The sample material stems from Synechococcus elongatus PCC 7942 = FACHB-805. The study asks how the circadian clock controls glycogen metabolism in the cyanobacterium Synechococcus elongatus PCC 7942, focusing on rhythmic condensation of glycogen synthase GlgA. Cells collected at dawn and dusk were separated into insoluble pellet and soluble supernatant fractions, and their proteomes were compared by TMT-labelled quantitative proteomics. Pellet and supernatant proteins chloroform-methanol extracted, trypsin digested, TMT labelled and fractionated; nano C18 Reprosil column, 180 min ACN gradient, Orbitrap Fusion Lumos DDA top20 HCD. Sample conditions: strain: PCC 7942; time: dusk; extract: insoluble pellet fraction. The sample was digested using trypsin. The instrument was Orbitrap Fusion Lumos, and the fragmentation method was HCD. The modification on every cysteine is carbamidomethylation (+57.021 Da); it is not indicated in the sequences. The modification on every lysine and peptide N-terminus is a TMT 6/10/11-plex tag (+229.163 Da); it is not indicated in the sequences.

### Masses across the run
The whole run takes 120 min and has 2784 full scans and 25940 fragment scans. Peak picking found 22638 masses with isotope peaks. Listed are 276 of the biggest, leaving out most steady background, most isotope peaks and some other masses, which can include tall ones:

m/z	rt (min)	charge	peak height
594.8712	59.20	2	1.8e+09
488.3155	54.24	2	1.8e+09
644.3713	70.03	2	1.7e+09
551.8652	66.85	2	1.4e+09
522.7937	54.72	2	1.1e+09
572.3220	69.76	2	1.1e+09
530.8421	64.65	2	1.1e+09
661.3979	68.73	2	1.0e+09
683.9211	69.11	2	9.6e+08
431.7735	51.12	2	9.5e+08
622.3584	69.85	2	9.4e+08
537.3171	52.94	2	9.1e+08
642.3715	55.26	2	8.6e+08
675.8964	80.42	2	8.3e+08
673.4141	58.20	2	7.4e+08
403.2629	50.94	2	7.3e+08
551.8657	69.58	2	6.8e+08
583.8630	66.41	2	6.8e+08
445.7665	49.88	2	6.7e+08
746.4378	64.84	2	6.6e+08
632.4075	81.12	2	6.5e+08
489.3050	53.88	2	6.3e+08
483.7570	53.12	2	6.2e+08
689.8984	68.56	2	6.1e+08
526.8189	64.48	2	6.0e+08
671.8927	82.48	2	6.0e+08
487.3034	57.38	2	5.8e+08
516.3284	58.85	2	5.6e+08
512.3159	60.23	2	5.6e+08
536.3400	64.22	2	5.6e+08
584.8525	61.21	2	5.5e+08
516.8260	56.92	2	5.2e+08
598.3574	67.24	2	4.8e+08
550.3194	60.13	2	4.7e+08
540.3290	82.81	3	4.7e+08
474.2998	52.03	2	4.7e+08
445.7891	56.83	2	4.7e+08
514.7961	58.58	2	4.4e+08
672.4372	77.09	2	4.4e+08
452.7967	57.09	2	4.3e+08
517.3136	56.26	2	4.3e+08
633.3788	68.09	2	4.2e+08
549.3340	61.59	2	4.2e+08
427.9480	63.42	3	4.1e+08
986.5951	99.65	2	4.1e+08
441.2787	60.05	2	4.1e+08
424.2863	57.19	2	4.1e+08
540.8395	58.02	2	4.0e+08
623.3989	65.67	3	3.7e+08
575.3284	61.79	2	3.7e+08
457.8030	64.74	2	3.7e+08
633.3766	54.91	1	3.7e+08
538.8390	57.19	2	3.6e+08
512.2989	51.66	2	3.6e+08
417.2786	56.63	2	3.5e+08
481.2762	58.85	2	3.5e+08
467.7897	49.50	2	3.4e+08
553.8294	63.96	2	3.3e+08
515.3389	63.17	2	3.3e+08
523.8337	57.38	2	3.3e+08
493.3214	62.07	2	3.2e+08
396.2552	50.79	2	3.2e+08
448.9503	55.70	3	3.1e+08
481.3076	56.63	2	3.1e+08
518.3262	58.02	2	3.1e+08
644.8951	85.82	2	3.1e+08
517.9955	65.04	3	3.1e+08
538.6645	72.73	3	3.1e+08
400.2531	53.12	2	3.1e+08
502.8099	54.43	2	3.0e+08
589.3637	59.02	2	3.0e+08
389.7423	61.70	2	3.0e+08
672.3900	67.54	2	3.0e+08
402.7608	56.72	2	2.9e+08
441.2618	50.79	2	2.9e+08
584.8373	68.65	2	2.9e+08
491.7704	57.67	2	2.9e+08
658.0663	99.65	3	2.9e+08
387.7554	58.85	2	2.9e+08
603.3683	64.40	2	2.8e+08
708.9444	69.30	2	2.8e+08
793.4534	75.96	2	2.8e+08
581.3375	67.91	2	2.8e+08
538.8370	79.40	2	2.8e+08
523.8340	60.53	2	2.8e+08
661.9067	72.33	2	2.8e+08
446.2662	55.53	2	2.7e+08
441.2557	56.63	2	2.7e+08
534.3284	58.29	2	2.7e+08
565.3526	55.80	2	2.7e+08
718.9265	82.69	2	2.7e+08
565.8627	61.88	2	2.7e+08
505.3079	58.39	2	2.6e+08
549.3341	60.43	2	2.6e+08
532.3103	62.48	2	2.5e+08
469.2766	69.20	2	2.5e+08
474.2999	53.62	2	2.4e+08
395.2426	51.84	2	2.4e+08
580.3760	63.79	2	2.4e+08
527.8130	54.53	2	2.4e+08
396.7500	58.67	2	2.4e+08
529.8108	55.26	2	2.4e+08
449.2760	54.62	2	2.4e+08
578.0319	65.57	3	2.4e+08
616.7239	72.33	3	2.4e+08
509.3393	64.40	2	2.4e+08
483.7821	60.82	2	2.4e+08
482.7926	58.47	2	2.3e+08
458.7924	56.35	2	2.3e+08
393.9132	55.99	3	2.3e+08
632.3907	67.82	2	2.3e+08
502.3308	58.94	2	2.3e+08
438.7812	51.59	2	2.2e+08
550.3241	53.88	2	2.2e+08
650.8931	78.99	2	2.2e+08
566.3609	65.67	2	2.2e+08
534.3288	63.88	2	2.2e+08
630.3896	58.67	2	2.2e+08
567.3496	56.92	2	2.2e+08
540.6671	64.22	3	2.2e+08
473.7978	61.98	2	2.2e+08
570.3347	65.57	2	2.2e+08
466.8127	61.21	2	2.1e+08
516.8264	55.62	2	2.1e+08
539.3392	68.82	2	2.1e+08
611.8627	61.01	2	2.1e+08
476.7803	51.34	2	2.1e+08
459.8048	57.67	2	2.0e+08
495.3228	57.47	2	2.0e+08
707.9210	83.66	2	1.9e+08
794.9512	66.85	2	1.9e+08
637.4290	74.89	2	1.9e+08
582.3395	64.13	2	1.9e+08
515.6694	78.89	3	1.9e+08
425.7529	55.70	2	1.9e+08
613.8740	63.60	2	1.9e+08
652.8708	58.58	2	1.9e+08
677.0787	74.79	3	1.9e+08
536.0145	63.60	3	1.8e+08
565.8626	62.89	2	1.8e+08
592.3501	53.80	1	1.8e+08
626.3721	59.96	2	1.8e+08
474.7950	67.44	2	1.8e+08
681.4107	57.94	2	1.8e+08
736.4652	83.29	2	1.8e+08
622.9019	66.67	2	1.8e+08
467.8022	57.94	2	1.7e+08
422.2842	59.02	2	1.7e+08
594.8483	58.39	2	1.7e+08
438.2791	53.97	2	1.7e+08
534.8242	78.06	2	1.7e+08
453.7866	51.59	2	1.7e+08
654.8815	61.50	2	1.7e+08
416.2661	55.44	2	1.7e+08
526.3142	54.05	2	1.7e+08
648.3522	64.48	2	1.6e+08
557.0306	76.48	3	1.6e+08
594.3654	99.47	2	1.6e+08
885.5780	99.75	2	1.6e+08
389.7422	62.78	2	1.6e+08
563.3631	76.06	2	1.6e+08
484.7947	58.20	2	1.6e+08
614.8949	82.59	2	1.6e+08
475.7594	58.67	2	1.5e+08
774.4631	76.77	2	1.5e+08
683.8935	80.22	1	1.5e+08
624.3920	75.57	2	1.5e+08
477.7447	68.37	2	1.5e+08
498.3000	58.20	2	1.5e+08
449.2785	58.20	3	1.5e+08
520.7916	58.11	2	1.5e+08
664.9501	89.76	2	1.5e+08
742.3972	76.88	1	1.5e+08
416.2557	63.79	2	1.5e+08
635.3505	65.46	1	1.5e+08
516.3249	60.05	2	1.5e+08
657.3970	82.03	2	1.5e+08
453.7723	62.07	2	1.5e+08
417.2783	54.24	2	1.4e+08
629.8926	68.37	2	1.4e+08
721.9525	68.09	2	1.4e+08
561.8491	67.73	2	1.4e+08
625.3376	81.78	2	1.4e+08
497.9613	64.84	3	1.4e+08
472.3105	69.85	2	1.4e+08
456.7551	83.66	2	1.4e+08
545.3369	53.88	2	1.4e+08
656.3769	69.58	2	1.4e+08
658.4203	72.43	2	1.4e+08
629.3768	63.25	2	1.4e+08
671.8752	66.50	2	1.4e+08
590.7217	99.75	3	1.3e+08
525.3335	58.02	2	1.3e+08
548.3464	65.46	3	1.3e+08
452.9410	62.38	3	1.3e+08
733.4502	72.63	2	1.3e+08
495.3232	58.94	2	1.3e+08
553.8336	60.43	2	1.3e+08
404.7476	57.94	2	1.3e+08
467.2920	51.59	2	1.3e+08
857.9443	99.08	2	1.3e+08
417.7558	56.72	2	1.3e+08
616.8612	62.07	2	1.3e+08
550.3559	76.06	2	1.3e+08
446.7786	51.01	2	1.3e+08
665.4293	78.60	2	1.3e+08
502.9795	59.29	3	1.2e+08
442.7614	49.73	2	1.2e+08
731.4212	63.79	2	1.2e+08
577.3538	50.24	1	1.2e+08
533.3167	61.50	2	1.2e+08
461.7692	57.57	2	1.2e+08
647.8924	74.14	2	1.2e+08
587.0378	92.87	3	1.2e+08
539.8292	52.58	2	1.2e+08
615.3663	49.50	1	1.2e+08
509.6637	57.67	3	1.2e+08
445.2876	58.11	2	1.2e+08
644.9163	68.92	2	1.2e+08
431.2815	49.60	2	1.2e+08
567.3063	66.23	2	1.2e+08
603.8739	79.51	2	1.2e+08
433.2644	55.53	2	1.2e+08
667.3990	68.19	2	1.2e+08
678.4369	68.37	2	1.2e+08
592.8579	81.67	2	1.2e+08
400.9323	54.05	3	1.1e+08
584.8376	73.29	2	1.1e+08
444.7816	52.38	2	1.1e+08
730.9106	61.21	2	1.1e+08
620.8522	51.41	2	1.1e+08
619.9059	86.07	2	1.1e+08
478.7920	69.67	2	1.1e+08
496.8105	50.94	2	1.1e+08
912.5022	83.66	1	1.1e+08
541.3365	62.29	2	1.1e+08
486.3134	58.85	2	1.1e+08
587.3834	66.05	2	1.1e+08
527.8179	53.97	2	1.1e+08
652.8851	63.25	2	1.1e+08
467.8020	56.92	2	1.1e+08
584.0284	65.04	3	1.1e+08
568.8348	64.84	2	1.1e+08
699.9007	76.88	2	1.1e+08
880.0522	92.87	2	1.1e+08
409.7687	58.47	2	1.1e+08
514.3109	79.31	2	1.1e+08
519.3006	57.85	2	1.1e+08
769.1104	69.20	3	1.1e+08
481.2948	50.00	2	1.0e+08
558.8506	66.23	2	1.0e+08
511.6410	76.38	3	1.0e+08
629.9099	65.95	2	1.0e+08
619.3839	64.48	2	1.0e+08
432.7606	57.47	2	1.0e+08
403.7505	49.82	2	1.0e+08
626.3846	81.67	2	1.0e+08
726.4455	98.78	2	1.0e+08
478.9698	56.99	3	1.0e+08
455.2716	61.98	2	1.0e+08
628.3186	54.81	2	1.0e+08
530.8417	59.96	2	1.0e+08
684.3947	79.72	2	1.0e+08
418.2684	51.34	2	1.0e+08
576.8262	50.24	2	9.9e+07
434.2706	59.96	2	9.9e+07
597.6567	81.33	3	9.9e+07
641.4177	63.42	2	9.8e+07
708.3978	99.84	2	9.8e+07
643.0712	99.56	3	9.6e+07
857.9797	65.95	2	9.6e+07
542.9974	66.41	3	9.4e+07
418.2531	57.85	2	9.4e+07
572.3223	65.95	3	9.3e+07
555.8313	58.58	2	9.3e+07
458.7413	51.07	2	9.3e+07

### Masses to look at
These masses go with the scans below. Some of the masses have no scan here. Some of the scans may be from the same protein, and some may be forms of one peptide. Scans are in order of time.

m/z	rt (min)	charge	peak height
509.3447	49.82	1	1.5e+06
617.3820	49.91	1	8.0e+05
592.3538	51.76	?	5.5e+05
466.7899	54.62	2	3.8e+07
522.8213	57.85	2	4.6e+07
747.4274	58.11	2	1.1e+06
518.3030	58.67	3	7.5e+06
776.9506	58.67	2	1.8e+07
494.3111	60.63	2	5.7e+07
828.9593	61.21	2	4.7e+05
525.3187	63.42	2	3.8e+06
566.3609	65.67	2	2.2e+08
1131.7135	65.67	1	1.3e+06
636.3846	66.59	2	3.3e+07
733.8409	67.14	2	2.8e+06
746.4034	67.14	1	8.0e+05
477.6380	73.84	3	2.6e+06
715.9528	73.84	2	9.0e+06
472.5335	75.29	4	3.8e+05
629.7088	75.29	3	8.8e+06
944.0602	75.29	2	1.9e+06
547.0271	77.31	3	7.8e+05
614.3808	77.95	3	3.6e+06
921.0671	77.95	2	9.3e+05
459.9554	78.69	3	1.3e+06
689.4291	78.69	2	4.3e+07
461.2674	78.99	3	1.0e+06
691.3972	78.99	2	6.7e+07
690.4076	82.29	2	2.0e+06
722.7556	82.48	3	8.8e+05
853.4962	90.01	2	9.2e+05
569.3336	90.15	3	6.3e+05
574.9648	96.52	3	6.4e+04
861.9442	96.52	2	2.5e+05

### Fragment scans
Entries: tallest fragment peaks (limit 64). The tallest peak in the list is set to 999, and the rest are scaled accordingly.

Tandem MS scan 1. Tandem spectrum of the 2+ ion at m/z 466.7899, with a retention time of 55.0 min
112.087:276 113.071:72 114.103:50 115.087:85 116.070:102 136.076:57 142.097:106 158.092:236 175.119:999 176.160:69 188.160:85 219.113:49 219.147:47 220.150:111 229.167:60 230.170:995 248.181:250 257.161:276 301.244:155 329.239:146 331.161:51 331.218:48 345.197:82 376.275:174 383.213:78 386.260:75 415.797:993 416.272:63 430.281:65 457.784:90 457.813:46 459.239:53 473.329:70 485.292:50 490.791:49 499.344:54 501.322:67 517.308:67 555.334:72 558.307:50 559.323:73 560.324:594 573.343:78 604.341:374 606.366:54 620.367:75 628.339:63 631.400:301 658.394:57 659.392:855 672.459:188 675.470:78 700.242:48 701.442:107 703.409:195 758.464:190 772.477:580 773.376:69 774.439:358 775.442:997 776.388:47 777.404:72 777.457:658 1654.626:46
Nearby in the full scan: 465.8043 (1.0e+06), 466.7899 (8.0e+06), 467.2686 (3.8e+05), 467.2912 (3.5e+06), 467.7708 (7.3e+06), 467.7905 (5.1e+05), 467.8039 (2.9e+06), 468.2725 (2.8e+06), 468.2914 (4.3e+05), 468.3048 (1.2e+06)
Likeliest peptide: VSSGVVR
How sure: very strong, 99%
Fragment ions: 175.119 y1; 230.170 intact tag; 659.392 b5; 560.324 b4; 604.341 y6; 631.400 a5; 257.161 y2-17; 112.087 Imm-R-17; 158.092 y1-17; 758.464 b6; 301.244 a1; 329.239 b1; 457.784 prec-18^2; 517.308 y5; 430.281 y4; 416.272 b2; 331.161 internal SSGV; 485.292 b3-18

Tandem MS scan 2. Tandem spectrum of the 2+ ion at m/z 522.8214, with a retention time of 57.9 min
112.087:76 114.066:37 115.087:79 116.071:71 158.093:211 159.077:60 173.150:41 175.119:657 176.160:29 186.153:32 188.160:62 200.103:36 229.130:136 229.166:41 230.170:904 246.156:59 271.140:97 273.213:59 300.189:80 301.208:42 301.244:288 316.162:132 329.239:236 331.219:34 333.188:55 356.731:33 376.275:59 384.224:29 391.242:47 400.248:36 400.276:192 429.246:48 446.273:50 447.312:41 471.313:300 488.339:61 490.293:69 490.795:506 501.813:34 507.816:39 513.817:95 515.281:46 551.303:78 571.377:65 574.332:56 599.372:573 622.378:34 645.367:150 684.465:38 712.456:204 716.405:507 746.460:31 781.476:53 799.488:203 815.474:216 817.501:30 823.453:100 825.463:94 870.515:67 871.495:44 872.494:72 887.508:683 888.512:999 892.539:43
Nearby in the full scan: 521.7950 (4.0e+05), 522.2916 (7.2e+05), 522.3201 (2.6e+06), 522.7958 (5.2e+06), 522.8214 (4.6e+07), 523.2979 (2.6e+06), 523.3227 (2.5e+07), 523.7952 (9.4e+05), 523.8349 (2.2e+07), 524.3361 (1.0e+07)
Likeliest peptide: VAAQLSAR
How sure: very strong, 99%
Fragment ions: 230.170 intact tag; 175.119 y1; 599.372 b4; 716.405 y7; 471.313 b3; 301.244 a1; 329.239 b1; 158.093 y1-17; 712.456 b5; 799.488 b6; 400.276 b2; 645.367 y6; 229.130 y2-17; 316.162 y3-17; 271.140 internal AAQ; 513.817 prec-18^2; 112.087 Imm-R-17; 571.377 a4; 159.077 internal SA; 246.156 y2; 574.332 y5; 333.188 y3; 781.476 b6-18; 446.273 y4; 429.246 y4-17; 684.465 a5; 200.103 internal AQ; 384.224 internal AAQL

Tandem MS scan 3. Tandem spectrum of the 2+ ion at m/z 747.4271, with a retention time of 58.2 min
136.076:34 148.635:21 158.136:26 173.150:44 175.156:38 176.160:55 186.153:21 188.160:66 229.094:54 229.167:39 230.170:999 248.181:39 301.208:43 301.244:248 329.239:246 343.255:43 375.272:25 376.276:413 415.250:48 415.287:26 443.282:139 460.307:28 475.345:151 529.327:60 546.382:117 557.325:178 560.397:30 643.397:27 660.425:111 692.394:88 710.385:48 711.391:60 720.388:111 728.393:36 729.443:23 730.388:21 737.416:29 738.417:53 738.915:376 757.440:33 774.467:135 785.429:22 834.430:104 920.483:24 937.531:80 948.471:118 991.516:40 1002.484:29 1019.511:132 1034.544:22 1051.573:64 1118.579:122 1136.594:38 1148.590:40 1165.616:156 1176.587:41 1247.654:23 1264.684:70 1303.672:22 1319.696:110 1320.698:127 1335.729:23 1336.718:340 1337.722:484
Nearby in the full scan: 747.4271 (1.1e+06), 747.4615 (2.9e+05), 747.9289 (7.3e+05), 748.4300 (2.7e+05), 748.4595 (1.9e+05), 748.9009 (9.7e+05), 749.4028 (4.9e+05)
Likeliest peptide: VNNYNNAVK
How sure: very strong, 99%
Fragment ions: 230.170 intact tag; 376.276 y1; 738.915 prec-17^2; 301.244 a1; 329.239 b1; 557.325 b3; 1165.616 y8; 475.345 y2; 443.282 b2; 774.467 y5; 1019.511 b7; 1118.579 b8; 948.471 b6; 546.382 y3; 720.388 b4; 660.425 y4; 834.430 b5; 692.394 a4; 937.531 y6; 1051.573 y7; 529.327 a3; 229.094 internal NN; 738.417 prec-18^2; 991.516 a7; 1148.590 y8-17; 136.076 Imm-Y; 757.440 y5-17; 1002.484 b7-17; 643.397 y4-17; 415.287 a2; 920.483 a6; 1034.544 y7-17

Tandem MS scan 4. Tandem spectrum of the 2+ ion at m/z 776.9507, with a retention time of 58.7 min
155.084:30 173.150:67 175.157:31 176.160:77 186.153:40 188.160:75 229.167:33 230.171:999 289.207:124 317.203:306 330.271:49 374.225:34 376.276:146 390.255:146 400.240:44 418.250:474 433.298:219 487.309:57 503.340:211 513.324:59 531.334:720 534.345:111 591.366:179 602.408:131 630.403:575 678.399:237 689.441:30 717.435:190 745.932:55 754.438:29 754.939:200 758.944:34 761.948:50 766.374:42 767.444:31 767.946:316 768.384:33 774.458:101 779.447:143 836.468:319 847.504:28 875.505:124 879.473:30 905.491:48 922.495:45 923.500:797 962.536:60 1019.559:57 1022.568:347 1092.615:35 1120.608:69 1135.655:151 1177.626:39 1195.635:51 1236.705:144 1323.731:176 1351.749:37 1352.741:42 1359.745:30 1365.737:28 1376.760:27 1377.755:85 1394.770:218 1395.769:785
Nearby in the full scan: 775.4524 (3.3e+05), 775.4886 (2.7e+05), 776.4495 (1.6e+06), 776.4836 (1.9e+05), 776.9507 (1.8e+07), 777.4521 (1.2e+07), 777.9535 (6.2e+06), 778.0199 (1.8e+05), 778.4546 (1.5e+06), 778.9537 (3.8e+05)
Likeliest peptide: STLVSGTSGTGK
How sure: very strong, 99%
Fragment ions: 230.171 intact tag; 923.500 y8; 531.334 b3; 630.403 b4; 418.250 b2; 1022.568 y9; 836.468 y7; 767.946 prec-18^2; 317.203 b1; 678.399 y5; 433.298 y2; 503.340 a3; 717.435 b5; 591.366 y4; 1135.655 y10; 376.276 y1; 390.255 a2; 1236.705 y11; 779.447 y6; 602.408 a4; 289.207 a1; 875.505 b7; 534.345 y3; 774.458 b6; 1120.608 b10; 962.536 b8; 513.324 b3-18; 1019.559 b9; 905.491 y8-18; 400.240 b2-18; 1177.626 b11; 1092.615 a10; 689.441 a5; 847.504 a7

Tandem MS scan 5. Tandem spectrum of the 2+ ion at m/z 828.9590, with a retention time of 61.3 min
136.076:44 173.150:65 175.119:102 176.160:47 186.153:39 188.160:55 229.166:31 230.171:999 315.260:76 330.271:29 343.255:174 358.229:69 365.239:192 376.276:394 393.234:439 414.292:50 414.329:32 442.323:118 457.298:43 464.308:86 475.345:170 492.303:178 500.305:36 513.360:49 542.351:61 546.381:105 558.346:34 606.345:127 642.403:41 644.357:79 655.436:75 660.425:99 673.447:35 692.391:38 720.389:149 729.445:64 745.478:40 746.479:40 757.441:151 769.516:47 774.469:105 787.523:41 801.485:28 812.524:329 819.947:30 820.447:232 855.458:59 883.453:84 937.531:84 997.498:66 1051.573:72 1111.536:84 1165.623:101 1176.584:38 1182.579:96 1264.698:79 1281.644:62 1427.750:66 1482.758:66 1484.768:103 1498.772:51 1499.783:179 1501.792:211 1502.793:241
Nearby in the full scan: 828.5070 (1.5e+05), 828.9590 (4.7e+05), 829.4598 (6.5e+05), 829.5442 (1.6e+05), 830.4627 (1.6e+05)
Compared with scan 3, this peptide measures about 163.06 Da heavier. The peaks in common include that scan's y1, y2, y3, y4, y5, y6, y7 and y8. Shifted by that mass: that scan's b1 to 492.303 (b2 here), b2 to 606.345 (b3 here), b3 to 720.389 (b4 here), b4 to 883.453 (b5 here), b5 to 997.498 (b6 here).
Likeliest peptide: YVNNYNNAVK
How sure: very strong, 99%
Fragment ions: 230.171 intact tag; 393.234 b1; 376.276 y1; 820.447 prec-17^2; 365.239 a1; 492.303 b2; 475.345 y2; 757.441 y5-17; 720.389 b4; 606.345 b3; 546.381 y3; 774.469 y5; 1165.623 y8; 660.425 y4; 1182.579 b8; 464.308 a2; 1111.536 b7; 883.453 b5; 937.531 y6; 1051.573 y7; 997.498 b6; 1281.644 b9; 855.458 a5; 136.076 Imm-Y; 692.391 a4; 819.947 prec-18^2

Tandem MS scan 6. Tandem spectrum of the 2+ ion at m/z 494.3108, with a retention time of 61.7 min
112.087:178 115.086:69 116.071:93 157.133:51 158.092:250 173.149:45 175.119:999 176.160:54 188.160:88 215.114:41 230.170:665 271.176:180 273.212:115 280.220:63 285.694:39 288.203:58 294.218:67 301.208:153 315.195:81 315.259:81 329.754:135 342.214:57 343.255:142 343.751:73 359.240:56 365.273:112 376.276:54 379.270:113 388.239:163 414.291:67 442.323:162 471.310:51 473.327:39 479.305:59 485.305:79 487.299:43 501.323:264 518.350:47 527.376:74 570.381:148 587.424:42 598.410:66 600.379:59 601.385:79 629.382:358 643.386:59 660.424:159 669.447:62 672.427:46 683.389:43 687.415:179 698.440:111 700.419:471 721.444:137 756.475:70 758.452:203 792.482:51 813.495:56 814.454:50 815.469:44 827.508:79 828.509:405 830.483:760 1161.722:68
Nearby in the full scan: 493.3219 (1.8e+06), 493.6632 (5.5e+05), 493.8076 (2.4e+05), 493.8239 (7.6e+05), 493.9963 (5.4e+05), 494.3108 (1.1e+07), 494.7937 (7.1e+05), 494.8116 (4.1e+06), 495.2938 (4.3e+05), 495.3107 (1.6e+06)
Likeliest peptide: ASLQALR
How sure: strong, 95%
Fragment ions: 175.119 y1; 230.170 intact tag; 700.419 b5; 629.382 b4; 501.323 b3; 158.092 y1-17; 271.176 y2-17; 687.415 y6; 112.087 Imm-R-17; 388.239 b2; 301.208 b1; 273.212 a1; 601.385 a4; 485.305 prec-18^2; 600.379 y5; 288.203 y2; 342.214 y3-17; 359.240 y3; 813.495 b6; 672.427 a5; 487.299 y4; 683.389 b5-17; 473.327 a3

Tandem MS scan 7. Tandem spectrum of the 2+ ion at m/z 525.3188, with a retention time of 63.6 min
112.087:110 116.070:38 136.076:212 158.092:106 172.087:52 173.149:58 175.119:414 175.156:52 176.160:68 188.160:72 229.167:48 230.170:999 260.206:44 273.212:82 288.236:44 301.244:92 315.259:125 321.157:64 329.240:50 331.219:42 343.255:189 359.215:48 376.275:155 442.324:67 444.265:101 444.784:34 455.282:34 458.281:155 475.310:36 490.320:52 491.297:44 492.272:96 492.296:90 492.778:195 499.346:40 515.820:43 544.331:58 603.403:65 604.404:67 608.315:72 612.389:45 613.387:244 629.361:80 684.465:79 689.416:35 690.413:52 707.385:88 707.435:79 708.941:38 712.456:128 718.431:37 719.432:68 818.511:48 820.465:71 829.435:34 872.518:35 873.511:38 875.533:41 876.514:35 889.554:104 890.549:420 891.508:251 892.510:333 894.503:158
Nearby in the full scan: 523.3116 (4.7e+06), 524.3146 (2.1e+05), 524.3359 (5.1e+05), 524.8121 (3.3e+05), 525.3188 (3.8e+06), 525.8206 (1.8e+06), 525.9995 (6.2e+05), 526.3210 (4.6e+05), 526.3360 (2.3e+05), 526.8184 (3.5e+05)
Likeliest peptide: LVGNVYR
How sure: very strong, 99%
Fragment ions: 230.170 intact tag; 175.119 y1; 613.387 b4; 136.076 Imm-Y; 343.255 b1; 712.456 b5; 315.259 a1; 112.087 Imm-R-17; 158.092 y1-17; 707.385 y6; 684.465 a5; 608.315 y5; 442.324 b2; 321.157 y2-17; 499.346 b3

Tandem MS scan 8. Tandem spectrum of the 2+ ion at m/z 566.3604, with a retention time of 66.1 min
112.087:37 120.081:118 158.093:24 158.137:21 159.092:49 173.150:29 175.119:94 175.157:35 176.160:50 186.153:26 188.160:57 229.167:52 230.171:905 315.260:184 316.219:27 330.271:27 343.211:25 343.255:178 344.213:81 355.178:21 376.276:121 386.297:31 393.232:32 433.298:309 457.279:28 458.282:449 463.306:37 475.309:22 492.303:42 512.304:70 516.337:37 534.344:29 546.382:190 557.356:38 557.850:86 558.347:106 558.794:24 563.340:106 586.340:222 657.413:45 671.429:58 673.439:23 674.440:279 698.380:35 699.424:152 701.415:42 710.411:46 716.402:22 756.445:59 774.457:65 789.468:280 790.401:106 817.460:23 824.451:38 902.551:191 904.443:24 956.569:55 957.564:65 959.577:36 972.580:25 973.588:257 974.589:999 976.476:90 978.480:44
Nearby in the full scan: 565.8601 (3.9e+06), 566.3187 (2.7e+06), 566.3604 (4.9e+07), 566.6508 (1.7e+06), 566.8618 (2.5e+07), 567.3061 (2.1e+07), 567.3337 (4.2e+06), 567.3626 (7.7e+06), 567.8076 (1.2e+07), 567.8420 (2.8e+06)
Likeliest peptide: LGGEIGK
How sure: very strong, 98%
Fragment ions: 230.171 intact tag; 433.298 y2; 789.468 y6; 586.340 b4; 546.382 y3; 315.260 a1; 343.255 b1; 699.424 b5; 376.276 y1; 558.347 a4; 557.850 prec-17^2; 756.445 b6; 671.429 a5; 657.413 y4-18; 557.356 prec-18^2

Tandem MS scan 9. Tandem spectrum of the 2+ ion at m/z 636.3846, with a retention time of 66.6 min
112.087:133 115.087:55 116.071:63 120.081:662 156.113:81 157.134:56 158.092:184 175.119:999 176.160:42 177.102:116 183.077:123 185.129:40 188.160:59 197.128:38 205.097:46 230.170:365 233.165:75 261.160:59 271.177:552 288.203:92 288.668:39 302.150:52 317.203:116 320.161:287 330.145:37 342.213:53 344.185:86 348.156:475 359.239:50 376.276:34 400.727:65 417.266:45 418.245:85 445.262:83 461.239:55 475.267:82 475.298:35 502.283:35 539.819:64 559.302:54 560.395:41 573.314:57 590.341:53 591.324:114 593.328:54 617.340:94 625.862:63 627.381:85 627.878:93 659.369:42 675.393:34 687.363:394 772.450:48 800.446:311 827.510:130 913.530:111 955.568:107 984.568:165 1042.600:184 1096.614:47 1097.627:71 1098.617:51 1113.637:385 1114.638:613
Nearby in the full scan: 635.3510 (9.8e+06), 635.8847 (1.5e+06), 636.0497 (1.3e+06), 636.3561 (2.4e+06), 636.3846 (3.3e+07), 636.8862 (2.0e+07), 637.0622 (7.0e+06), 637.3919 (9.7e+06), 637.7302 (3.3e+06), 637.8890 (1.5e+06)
Likeliest peptide: SQGGQLLALR
How sure: very strong, 99%
Fragment ions: 175.119 y1; 271.177 y2-17; 687.363 b5; 230.170 intact tag; 800.446 b6; 158.092 y1-17; 984.568 b8; 112.087 Imm-R-17; 827.510 y8; 317.203 b1; 913.530 b7; 955.568 y9; 627.878 prec-17^2; 288.203 y2; 627.381 prec-18^2; 445.262 b2; 157.134 internal LA-28; 559.302 b4; 342.213 y3-17; 359.239 y3; 772.450 a6; 417.266 a2; 659.369 a5; 185.129 internal LA; 502.283 b3

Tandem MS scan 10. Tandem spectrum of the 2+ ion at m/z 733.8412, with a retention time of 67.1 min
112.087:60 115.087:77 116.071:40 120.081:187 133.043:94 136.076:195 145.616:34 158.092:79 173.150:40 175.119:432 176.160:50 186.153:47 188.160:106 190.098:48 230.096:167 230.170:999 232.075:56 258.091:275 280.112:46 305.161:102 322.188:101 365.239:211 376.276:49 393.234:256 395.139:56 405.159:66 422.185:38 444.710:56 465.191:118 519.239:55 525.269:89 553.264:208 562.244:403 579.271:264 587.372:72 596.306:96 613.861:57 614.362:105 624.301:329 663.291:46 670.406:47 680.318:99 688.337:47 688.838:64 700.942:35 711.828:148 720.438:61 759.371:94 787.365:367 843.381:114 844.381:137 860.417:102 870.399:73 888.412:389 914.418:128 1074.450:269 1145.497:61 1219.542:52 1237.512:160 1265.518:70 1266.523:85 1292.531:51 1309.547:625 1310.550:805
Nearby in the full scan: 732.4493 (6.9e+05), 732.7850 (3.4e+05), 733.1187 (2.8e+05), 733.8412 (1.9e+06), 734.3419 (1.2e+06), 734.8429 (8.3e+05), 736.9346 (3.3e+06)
Likeliest peptide: YCAYTPCFR
How sure: very strong, 99%
Fragment ions: 230.170 intact tag; 175.119 y1; 562.244 y4-17; 888.412 b5; 787.365 b4; 624.301 b3; 258.091 internal PC; 1074.450 y8; 579.271 y4; 393.234 b1; 365.239 a1; 553.264 b2; 136.076 Imm-Y; 120.081 Imm-F; 230.096 internal PC-28; 914.418 y7; 465.191 y3-17; 843.381 y6; 860.417 a5; 305.161 y2-17; 322.188 y2; 680.318 y5; 596.306 a3; 133.043 Imm-C(cam); 759.371 a4; 525.269 a2; 158.092 y1-17; 870.399 b5-18; 405.159 internal PCF; 1145.497 b7; 112.087 Imm-R-17; 232.075 internal CA; 395.139 internal CAY; 663.291 y5-17

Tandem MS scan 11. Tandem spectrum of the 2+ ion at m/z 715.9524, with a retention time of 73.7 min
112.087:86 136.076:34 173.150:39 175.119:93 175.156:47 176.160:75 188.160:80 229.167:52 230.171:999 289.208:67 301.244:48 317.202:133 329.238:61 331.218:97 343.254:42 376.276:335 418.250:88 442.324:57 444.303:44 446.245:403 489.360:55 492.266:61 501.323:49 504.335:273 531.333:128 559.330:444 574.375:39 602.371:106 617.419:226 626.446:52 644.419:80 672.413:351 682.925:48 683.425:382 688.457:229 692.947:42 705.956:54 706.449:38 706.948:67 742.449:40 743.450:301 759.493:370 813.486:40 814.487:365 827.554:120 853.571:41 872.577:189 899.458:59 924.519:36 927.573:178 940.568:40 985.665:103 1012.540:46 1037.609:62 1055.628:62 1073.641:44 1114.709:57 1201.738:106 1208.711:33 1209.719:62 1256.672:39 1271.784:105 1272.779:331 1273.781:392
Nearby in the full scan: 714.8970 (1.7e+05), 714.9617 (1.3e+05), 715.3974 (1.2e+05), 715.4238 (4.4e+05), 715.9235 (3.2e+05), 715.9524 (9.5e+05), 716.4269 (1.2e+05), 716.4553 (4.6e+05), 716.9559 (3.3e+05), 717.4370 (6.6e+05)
Likeliest peptide: SELIAAIQK
How sure: very strong, 99%
Fragment ions: 230.171 intact tag; 559.330 b3; 446.245 b2; 759.493 y5; 814.487 b6; 672.413 b4; 376.276 y1; 743.450 b5; 504.335 y2; 688.457 y4; 617.419 y3; 872.577 y6; 927.573 b7; 317.202 b1; 531.333 a3; 985.665 y7; 418.250 a2; 644.419 a4; 706.948 prec-18^2; 289.208 a1; 1055.628 b8; 1114.709 y8

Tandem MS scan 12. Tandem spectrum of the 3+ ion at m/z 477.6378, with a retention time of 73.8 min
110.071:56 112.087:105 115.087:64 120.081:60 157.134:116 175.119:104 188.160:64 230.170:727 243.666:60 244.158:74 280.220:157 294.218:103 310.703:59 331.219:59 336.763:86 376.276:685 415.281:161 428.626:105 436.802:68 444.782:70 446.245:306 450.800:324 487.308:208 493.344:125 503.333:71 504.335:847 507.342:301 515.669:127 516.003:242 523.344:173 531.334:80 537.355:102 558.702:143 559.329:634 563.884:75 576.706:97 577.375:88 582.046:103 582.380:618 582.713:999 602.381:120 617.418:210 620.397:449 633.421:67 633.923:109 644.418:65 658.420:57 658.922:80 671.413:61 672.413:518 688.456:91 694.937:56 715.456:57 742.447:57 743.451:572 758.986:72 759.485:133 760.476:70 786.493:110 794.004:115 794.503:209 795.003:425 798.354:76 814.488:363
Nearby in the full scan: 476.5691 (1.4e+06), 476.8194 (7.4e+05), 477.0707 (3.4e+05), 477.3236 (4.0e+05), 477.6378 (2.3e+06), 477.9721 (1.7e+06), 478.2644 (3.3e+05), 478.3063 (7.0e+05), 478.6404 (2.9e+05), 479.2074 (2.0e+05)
The same neutral mass as scan 11, in a different charge state and at about the same time. Recurring here: that scan's b3, b4, b5, b6, y1, y2, y3 and y4.
Likeliest peptide: SELIAAIQK
How sure: very strong, 99%
Fragment ions: 504.335 y2; 230.170 intact tag; 376.276 y1; 559.329 b3; 743.451 b5; 672.413 b4; 814.488 b6; 446.245 b2; 617.418 y3; 487.308 y2-17; 786.493 a6; 688.456 y4; 531.334 a3; 244.158 y2-17^2; 644.418 a4; 715.456 a5

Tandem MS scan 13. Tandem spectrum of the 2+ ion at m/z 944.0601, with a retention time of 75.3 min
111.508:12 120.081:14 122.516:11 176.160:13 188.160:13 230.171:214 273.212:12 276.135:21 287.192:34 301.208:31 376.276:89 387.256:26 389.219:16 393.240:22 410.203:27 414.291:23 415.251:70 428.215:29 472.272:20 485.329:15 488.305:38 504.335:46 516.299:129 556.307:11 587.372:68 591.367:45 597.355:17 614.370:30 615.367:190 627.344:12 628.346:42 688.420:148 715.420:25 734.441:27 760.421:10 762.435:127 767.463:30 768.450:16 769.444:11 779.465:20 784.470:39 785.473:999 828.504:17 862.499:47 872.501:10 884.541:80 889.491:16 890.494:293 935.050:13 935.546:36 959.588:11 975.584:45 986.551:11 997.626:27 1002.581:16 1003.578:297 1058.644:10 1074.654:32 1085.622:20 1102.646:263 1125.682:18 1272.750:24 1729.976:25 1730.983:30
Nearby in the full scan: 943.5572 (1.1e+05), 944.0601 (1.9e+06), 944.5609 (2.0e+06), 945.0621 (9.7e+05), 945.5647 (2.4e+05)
Likeliest peptide: GQTVFQLVPPSQK
How sure: very strong, 99%
Fragment ions: 785.473 y5; 1003.578 b7; 890.494 b6; 1102.646 b8; 230.171 intact tag; 615.367 b4; 688.420 y4; 516.299 b3; 762.435 b5; 376.276 y1; 884.541 y6; 415.251 b2; 587.372 a4; 862.499 a6; 504.335 y2; 591.367 y3; 975.584 a7; 488.305 a3; 935.546 prec-17^2; 287.192 b1; 1074.654 a8; 767.463 y5-18; 997.626 y7; 734.441 a5; 410.203 internal PPSQ; 387.256 a2; 1272.750 y9; 276.135 internal FQ; 1085.622 b8-17; 1125.682 y8; 597.355 b4-18; 389.219 internal FQL; 768.450 y5-17; 120.081 Imm-F; 935.050 prec-18^2; 769.444 y5-17 13C; 986.551 b7-17

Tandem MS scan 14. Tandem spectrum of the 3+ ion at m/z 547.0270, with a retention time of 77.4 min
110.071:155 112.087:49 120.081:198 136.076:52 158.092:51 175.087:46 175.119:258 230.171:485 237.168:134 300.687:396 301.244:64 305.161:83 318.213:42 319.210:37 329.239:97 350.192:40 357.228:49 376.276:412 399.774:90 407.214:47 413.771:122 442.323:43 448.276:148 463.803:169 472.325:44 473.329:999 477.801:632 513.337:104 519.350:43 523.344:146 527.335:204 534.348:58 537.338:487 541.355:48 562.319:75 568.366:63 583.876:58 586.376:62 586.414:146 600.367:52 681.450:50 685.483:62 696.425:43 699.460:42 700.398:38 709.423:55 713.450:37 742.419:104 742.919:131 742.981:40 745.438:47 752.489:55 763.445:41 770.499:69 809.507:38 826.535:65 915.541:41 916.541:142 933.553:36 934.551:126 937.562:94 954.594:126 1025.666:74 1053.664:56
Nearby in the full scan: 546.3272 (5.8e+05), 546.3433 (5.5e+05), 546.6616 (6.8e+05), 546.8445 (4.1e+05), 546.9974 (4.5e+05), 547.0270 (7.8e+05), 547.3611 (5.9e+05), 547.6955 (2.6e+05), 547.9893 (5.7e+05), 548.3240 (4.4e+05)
Likeliest peptide: RVDILQVLPK
How sure: very strong, 99%
Fragment ions: 473.329 y2; 477.801 b6^2; 230.171 intact tag; 376.276 y1; 300.687 b3^2; 527.335 b7^2; 586.414 y3; 237.168 y2^2; 954.594 b6; 413.771 b5^2; 937.562 b6-17; 1025.666 a7; 826.535 b5; 685.483 y4; 583.876 b8^2; 1053.664 b7; 600.367 b3; 112.087 Imm-R-17; 357.228 b4^2; 541.355 prec-17^3; 696.425 b4-17; 809.507 b5-17; 713.450 b4

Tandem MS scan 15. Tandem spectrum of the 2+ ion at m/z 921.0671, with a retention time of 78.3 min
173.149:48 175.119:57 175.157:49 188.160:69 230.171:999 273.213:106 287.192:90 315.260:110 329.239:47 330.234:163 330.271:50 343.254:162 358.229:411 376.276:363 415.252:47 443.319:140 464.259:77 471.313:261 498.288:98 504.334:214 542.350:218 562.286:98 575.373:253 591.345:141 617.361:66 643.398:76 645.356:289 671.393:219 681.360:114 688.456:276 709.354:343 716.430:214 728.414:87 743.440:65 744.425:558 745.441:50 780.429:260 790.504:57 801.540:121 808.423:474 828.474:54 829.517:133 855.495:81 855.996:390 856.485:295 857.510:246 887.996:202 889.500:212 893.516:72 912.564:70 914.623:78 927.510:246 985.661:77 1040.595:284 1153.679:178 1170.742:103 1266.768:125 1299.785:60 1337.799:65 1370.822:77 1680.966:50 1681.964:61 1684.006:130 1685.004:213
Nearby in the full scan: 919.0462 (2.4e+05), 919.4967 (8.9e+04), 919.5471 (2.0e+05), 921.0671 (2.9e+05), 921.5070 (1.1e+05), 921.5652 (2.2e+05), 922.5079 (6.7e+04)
Likeliest peptide: GAIAEGQALILAQK
How sure: very strong, 99%
Fragment ions: 230.171 intact tag; 358.229 b2; 376.276 y1; 1040.595 b9; 688.456 y4; 471.313 b3; 575.373 y3; 927.510 b8; 671.393 b5; 542.350 b4; 504.334 y2; 1153.679 b10; 330.234 a2; 443.319 a3; 1266.768 b11; 801.540 y5; 1170.742 y9; 287.192 b1; 728.414 b6; 914.623 y6; 985.661 y7; 1370.822 y11; 643.398 a5; 1337.799 b12; 1299.785 y10

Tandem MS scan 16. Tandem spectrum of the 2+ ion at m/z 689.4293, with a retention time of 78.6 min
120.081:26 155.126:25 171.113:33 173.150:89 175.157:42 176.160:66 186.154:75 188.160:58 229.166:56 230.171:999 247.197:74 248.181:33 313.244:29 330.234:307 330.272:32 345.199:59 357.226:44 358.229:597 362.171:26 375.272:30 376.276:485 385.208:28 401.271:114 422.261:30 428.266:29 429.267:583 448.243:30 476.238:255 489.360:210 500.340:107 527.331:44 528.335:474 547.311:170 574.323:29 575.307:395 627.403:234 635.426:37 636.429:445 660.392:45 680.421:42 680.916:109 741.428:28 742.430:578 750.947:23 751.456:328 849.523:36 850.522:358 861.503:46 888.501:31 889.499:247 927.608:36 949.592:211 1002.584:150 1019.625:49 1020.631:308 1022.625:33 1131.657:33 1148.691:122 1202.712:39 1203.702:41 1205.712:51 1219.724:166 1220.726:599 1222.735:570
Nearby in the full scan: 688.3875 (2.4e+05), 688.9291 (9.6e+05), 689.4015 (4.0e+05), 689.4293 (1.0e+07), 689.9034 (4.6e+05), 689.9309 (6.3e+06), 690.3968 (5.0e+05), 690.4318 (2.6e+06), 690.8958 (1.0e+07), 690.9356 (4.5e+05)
Likeliest peptide: QAVVDFLK
How sure: very strong, 99%
Fragment ions: 230.171 intact tag; 358.229 b1; 429.267 b2; 742.430 b5; 376.276 y1; 528.335 b3; 636.429 y3; 850.522 y5; 751.456 y4; 1020.631 y7; 330.234 a1; 889.499 b6; 627.403 b4; 949.592 y6; 489.360 y2; 1002.584 b7; 401.271 a2; 680.916 prec-17^2; 500.340 a3; 861.503 a6; 680.421 prec-18^2; 171.113 internal AV; 385.208 internal AVVD; 120.081 Imm-F; 362.171 internal VDF

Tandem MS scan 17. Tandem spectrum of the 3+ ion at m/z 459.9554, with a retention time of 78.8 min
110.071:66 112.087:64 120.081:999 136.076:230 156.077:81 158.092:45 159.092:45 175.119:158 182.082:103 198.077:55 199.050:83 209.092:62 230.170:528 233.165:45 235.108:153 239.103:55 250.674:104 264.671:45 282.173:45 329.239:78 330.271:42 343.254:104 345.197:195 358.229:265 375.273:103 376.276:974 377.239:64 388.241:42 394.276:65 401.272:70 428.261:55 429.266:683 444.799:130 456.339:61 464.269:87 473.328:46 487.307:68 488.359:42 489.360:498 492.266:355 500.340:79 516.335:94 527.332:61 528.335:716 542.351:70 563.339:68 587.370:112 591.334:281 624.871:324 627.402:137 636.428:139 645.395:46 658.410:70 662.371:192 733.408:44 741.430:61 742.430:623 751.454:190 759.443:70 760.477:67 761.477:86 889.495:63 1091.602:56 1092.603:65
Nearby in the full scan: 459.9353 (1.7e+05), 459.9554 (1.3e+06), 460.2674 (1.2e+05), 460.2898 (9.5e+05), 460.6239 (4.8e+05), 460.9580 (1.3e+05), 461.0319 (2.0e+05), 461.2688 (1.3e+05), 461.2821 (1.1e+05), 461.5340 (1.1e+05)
Same neutral mass as scan 16, in a different charge state and at about the same time. The peaks in common include scan 16's b3, b4, b5, b6, y1, y2, y3 and y4.
Likeliest peptide: QAVVDFLK
How sure: very strong, 99%
Fragment ions: 120.081 Imm-F; 376.276 y1; 528.335 b3; 429.266 b2; 742.430 b5; 230.170 intact tag; 489.360 y2; 358.229 b1; 751.454 y4; 636.428 y3; 627.402 b4; 500.340 a3; 401.272 a2; 889.495 b6

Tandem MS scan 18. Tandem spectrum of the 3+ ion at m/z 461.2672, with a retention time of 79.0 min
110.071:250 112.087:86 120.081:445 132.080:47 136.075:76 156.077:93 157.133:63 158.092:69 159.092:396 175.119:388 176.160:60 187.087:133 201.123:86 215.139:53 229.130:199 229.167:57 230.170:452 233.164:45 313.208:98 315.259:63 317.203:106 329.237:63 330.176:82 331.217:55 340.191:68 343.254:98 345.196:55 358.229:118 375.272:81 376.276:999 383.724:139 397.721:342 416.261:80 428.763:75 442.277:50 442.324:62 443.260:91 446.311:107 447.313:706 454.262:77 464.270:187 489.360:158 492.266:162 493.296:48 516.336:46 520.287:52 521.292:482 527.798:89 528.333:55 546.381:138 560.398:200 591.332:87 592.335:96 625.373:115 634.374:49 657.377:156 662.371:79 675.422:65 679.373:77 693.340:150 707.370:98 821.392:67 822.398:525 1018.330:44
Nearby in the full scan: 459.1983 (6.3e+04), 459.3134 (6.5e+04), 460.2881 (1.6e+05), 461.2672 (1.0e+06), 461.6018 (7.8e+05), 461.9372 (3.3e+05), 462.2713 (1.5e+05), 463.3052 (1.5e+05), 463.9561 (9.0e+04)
Likeliest peptide: SFGWDLAK
How sure: very strong, 99%
Fragment ions: 376.276 y1; 447.313 y2; 822.398 b5; 521.292 b3; 230.170 intact tag; 120.081 Imm-F; 159.092 Imm-W; 560.398 y3; 464.270 b2; 317.203 b1; 707.370 b4; 679.373 a4; 675.422 y4; 493.296 a3

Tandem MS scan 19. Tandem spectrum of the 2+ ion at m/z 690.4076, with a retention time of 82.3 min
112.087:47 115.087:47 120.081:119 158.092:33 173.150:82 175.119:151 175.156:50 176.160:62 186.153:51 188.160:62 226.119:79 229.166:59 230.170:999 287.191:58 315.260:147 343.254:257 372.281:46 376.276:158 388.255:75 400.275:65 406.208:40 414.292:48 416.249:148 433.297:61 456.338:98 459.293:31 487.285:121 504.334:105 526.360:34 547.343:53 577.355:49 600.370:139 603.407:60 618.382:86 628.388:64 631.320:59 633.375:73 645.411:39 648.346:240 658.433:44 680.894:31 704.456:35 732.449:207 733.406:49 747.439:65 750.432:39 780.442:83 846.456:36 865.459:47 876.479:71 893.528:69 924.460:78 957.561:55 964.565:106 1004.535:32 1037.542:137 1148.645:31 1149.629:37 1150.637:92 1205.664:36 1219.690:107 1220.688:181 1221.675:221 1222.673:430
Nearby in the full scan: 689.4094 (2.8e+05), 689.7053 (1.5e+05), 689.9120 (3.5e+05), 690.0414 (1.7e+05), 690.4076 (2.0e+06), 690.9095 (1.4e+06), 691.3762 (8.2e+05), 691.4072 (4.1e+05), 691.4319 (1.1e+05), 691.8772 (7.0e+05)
Likeliest peptide: WALFEQK
How sure: very strong, 99%
Fragment ions: 230.170 intact tag; 376.276 y1; 416.249 b1; 600.370 b3; 487.285 b2; 120.081 Imm-F; 964.565 y6; 504.334 y2; 780.442 y4; 388.255 a1; 633.375 y3; 876.479 b5; 893.528 y5; 747.439 b4; 1004.535 b6; 459.293 a2

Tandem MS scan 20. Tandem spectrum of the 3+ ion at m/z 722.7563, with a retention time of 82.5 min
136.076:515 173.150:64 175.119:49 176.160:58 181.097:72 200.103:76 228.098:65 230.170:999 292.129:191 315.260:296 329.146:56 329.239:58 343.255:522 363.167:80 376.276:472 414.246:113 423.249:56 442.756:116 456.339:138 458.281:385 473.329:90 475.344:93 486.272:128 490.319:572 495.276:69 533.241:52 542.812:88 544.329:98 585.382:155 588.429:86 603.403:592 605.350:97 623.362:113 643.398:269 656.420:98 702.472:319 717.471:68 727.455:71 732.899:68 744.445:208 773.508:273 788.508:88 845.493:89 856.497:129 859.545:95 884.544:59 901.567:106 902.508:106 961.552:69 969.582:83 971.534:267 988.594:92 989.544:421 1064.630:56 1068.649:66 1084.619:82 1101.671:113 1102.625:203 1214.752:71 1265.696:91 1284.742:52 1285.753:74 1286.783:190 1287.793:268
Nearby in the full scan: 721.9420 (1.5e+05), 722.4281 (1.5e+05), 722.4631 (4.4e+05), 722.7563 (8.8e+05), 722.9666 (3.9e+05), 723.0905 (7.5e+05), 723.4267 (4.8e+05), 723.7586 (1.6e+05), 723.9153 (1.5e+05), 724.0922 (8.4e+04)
Likeliest peptide: LNSVTTGSIYQAVINK
How sure: very strong, 99%
Fragment ions: 230.170 intact tag; 603.403 y3; 490.319 y2; 343.255 b1; 136.076 Imm-Y; 376.276 y1; 989.544 b8; 702.472 y4; 315.260 a1; 773.508 y5; 643.398 b4; 971.534 b8-18; 744.445 b5; 1102.625 b9; 292.129 internal YQ; 901.567 y6; 902.508 b7; 544.329 b3; 1265.696 b10; 845.493 b6; 1084.619 b9-18; 363.167 internal YQA; 200.103 internal QA; 961.552 a8; 884.544 y6-17; 1064.630 y7

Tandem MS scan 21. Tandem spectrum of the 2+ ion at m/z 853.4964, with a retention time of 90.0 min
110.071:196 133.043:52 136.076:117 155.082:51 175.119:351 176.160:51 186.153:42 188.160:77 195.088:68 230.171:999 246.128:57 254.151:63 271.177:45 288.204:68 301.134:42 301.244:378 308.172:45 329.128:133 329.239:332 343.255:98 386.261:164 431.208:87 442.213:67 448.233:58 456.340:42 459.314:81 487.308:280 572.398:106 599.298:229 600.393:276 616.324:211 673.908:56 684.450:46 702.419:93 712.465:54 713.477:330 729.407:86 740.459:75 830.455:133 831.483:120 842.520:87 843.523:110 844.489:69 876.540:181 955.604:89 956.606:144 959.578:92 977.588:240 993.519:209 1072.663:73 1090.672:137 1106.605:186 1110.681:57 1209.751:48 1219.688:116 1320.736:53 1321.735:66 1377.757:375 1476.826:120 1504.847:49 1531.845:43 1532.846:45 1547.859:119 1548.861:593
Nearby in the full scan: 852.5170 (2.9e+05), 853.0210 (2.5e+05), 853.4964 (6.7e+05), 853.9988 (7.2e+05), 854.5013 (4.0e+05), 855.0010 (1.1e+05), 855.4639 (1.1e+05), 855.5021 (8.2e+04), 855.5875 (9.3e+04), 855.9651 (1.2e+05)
Likeliest peptide: VGTLLYTLPACLR
How sure: very strong, 99%
Fragment ions: 230.171 intact tag; 301.244 a1; 1377.757 y12; 175.119 y1; 329.239 b1; 713.477 b5; 487.308 b3; 600.393 b4; 977.588 b7; 599.298 y5-17; 616.324 y5; 993.519 y8; 1106.605 y9; 876.540 b6; 386.261 b2; 1090.672 b8; 830.455 y7; 329.128 internal PAC; 136.076 Imm-Y; 1219.688 y10; 572.398 a4; 959.578 b7-18; 431.208 y3-17; 729.407 y6; 459.314 a3; 1072.663 b8-18; 844.489 prec-18^2; 288.204 y2; 442.213 internal LPAC; 1321.735 y11 13C; 448.233 y3; 1320.736 y11; 133.043 Imm-C(cam); 271.177 y2-17

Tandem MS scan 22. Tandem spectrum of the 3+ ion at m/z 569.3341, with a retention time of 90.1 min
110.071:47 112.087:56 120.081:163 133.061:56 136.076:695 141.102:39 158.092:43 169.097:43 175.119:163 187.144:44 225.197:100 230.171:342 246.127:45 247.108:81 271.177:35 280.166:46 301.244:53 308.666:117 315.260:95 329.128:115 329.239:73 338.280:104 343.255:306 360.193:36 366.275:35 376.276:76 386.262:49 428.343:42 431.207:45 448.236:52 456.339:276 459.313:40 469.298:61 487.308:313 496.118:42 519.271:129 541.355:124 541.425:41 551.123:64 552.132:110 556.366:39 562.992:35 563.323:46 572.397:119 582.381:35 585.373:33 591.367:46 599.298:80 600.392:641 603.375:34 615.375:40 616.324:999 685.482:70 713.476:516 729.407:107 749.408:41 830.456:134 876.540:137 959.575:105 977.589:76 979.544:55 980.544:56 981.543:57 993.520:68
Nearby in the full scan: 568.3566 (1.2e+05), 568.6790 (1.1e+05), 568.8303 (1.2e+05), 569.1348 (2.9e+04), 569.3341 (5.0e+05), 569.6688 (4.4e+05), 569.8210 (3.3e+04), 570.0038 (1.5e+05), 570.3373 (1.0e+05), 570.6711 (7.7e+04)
Same neutral mass as scan 21, at another charge and at about the same time. The peaks in common include scan 21's b6, b7, y1, y3, y5, y6, y7 and y8.
Likeliest peptide: VGTLLYTLPACLR
How sure: very strong, 99%
Fragment ions: 616.324 y5; 136.076 Imm-Y; 600.392 b4; 713.476 b5; 230.171 intact tag; 487.308 b3; 175.119 y1; 876.540 b6; 830.456 y7; 519.271 y4; 572.397 a4; 308.666 y5^2; 329.128 internal PAC; 729.407 y6; 959.575 b7-18; 599.298 y5-17; 977.589 b7; 329.239 b1; 685.482 a5; 993.520 y8; 469.298 b3-18; 112.087 Imm-R-17; 301.244 a1; 448.236 y3; 386.262 b2; 431.207 y3-17; 158.092 y1-17; 169.097 internal PA; 459.313 a3; 141.102 internal PA-28; 582.381 b4-18; 271.177 y2-17

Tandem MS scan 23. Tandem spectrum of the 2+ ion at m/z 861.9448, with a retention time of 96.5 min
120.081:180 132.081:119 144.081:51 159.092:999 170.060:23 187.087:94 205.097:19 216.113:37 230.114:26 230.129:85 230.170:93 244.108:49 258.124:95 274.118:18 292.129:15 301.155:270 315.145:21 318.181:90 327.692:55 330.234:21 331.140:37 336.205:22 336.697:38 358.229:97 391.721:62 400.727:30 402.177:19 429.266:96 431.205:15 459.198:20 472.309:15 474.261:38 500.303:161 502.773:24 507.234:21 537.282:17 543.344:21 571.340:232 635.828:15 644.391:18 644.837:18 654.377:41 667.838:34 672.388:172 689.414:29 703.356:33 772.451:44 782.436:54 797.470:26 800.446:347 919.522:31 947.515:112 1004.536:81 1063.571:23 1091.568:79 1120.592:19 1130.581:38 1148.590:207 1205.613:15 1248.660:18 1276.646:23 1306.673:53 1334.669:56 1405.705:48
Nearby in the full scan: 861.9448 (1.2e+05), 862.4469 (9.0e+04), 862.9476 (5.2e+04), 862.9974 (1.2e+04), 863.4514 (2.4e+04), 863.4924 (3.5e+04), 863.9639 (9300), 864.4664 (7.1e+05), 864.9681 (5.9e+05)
Likeliest peptide: QAAATQFGSGWAWL
How sure: very strong, 99%
Fragment ions: 159.092 Imm-W; 800.446 b6; 301.155 internal ATQ; 571.340 b4; 1148.590 b10; 120.081 Imm-F; 672.388 b5; 500.303 b3; 947.515 b7; 358.229 b1; 429.266 b2; 258.124 internal WA; 230.170 intact tag; 318.181 y2; 230.129 internal WA-28; 1004.536 b8; 1091.568 b9; 1334.669 b11; 782.436 b6-18; 1306.673 a11; 244.108 internal GW; 1405.705 b12; 772.451 a6; 654.377 b5-18; 1130.581 b10-18; 331.140 internal SGW; 216.113 internal GW-28; 919.522 a7; 230.114 internal TQ; 1063.571 a9; 315.145 internal GWA; 543.344 a4; 330.234 a1; 205.097 internal FG; 402.177 internal SGWA; 1120.592 a10; 274.118 internal FGS-18; 644.391 a5; 472.309 a3; 292.129 internal FGS

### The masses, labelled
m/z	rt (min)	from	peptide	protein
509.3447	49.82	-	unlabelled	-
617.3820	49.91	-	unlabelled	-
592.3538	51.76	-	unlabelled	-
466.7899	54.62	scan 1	VSSGVVR	kaiC
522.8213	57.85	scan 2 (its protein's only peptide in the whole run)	VAAQLSAR	DUF3386 domain-containing protein (Q31K06) (rests on one peptide)
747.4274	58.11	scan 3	VNNYNNAVK	sodB
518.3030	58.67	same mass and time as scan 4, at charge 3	STLVSGTSGTGK	kaiC
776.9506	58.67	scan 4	STLVSGTSGTGK	kaiC
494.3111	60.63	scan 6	ASLQALR	hisS
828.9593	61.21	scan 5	YVNNYNNAVK	sodB
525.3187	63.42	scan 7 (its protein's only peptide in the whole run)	LVGNVYR	magnesium chelatase (Q31LA2) (rests on one peptide)
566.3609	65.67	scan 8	LGGEIGK	mnmG
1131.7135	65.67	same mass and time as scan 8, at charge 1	LGGEIGK	mnmG
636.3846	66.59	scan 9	SQGGQLLALR	Rho termination factor-like N-terminal domain-containing protein (Q31PL8)
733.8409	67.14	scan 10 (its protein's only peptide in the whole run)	YCAYTPCFR	serS (rests on one peptide)
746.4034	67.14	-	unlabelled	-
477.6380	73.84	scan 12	SELIAAIQK	Rho termination factor-like N-terminal domain-containing protein (Q31PL8)
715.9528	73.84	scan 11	SELIAAIQK	Rho termination factor-like N-terminal domain-containing protein (Q31PL8)
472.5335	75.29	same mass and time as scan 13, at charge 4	GQTVFQLVPPSQK	Rho termination factor-like N-terminal domain-containing protein (Q31PL8)
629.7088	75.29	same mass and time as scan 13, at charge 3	GQTVFQLVPPSQK	Rho termination factor-like N-terminal domain-containing protein (Q31PL8)
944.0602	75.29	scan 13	GQTVFQLVPPSQK	Rho termination factor-like N-terminal domain-containing protein (Q31PL8)
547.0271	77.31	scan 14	RVDILQVLPK	comB
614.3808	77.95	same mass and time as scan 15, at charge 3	GAIAEGQALILAQK	hisS
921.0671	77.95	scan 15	GAIAEGQALILAQK	hisS
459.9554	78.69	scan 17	QAVVDFLK	comB
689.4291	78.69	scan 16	QAVVDFLK	comB
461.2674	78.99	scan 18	SFGWDLAK	kaiC
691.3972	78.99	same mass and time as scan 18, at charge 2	SFGWDLAK	kaiC
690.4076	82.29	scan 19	WALFEQK	mnmG
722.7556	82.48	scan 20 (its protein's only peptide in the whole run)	LNSVTTGSIYQAVINK	pyrG (rests on one peptide)
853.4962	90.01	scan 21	VGTLLYTLPACLR	Glycosyltransferase 2-like domain-containing protein (Q31S84)
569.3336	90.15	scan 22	VGTLLYTLPACLR	Glycosyltransferase 2-like domain-containing protein (Q31S84)
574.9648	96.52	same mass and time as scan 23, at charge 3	QAAATQFGSGWAWL	sodB
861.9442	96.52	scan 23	QAAATQFGSGWAWL	sodB

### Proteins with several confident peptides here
- Scans 1, 4 and 18: 3 peptides of Circadian clock oscillator protein KaiC (kaiC, Q79PF4). These scans cover residues 41-52, 89-96 and 263-269 of its 519 residues.
- Scans 3, 5 and 23: 3 peptides of Superoxide dismutase [Fe] (sodB, P18655). These scans cover residues 35-44 and 118-131 of its 201 residues.
- Scans 6 and 15: 2 peptides of Histidine--tRNA ligase (hisS, Q31KX6). These scans cover residues 2-8 and 334-347 of its 435 residues.
- Scans 8 and 19: 2 peptides of tRNA uridine 5-carboxymethylaminomethyl modification enzyme MnmG (mnmG, Q31KG6). These scans cover residues 66-72 and 464-470 of its 635 residues.
- Scans 9, 11, 12 and 13: 3 peptides of Rho termination factor-like N-terminal domain-containing protein (Synpcc7942_0971, Q31PL8). These scans cover residues 70-78, 162-171 and 259-271 of its 452 residues.
- Scans 14, 16 and 17: 2 peptides of Probable 2-phosphosulfolactate phosphatase (comB, Q31K00). These scans cover residues 137-144 and 229-238 of its 261 residues.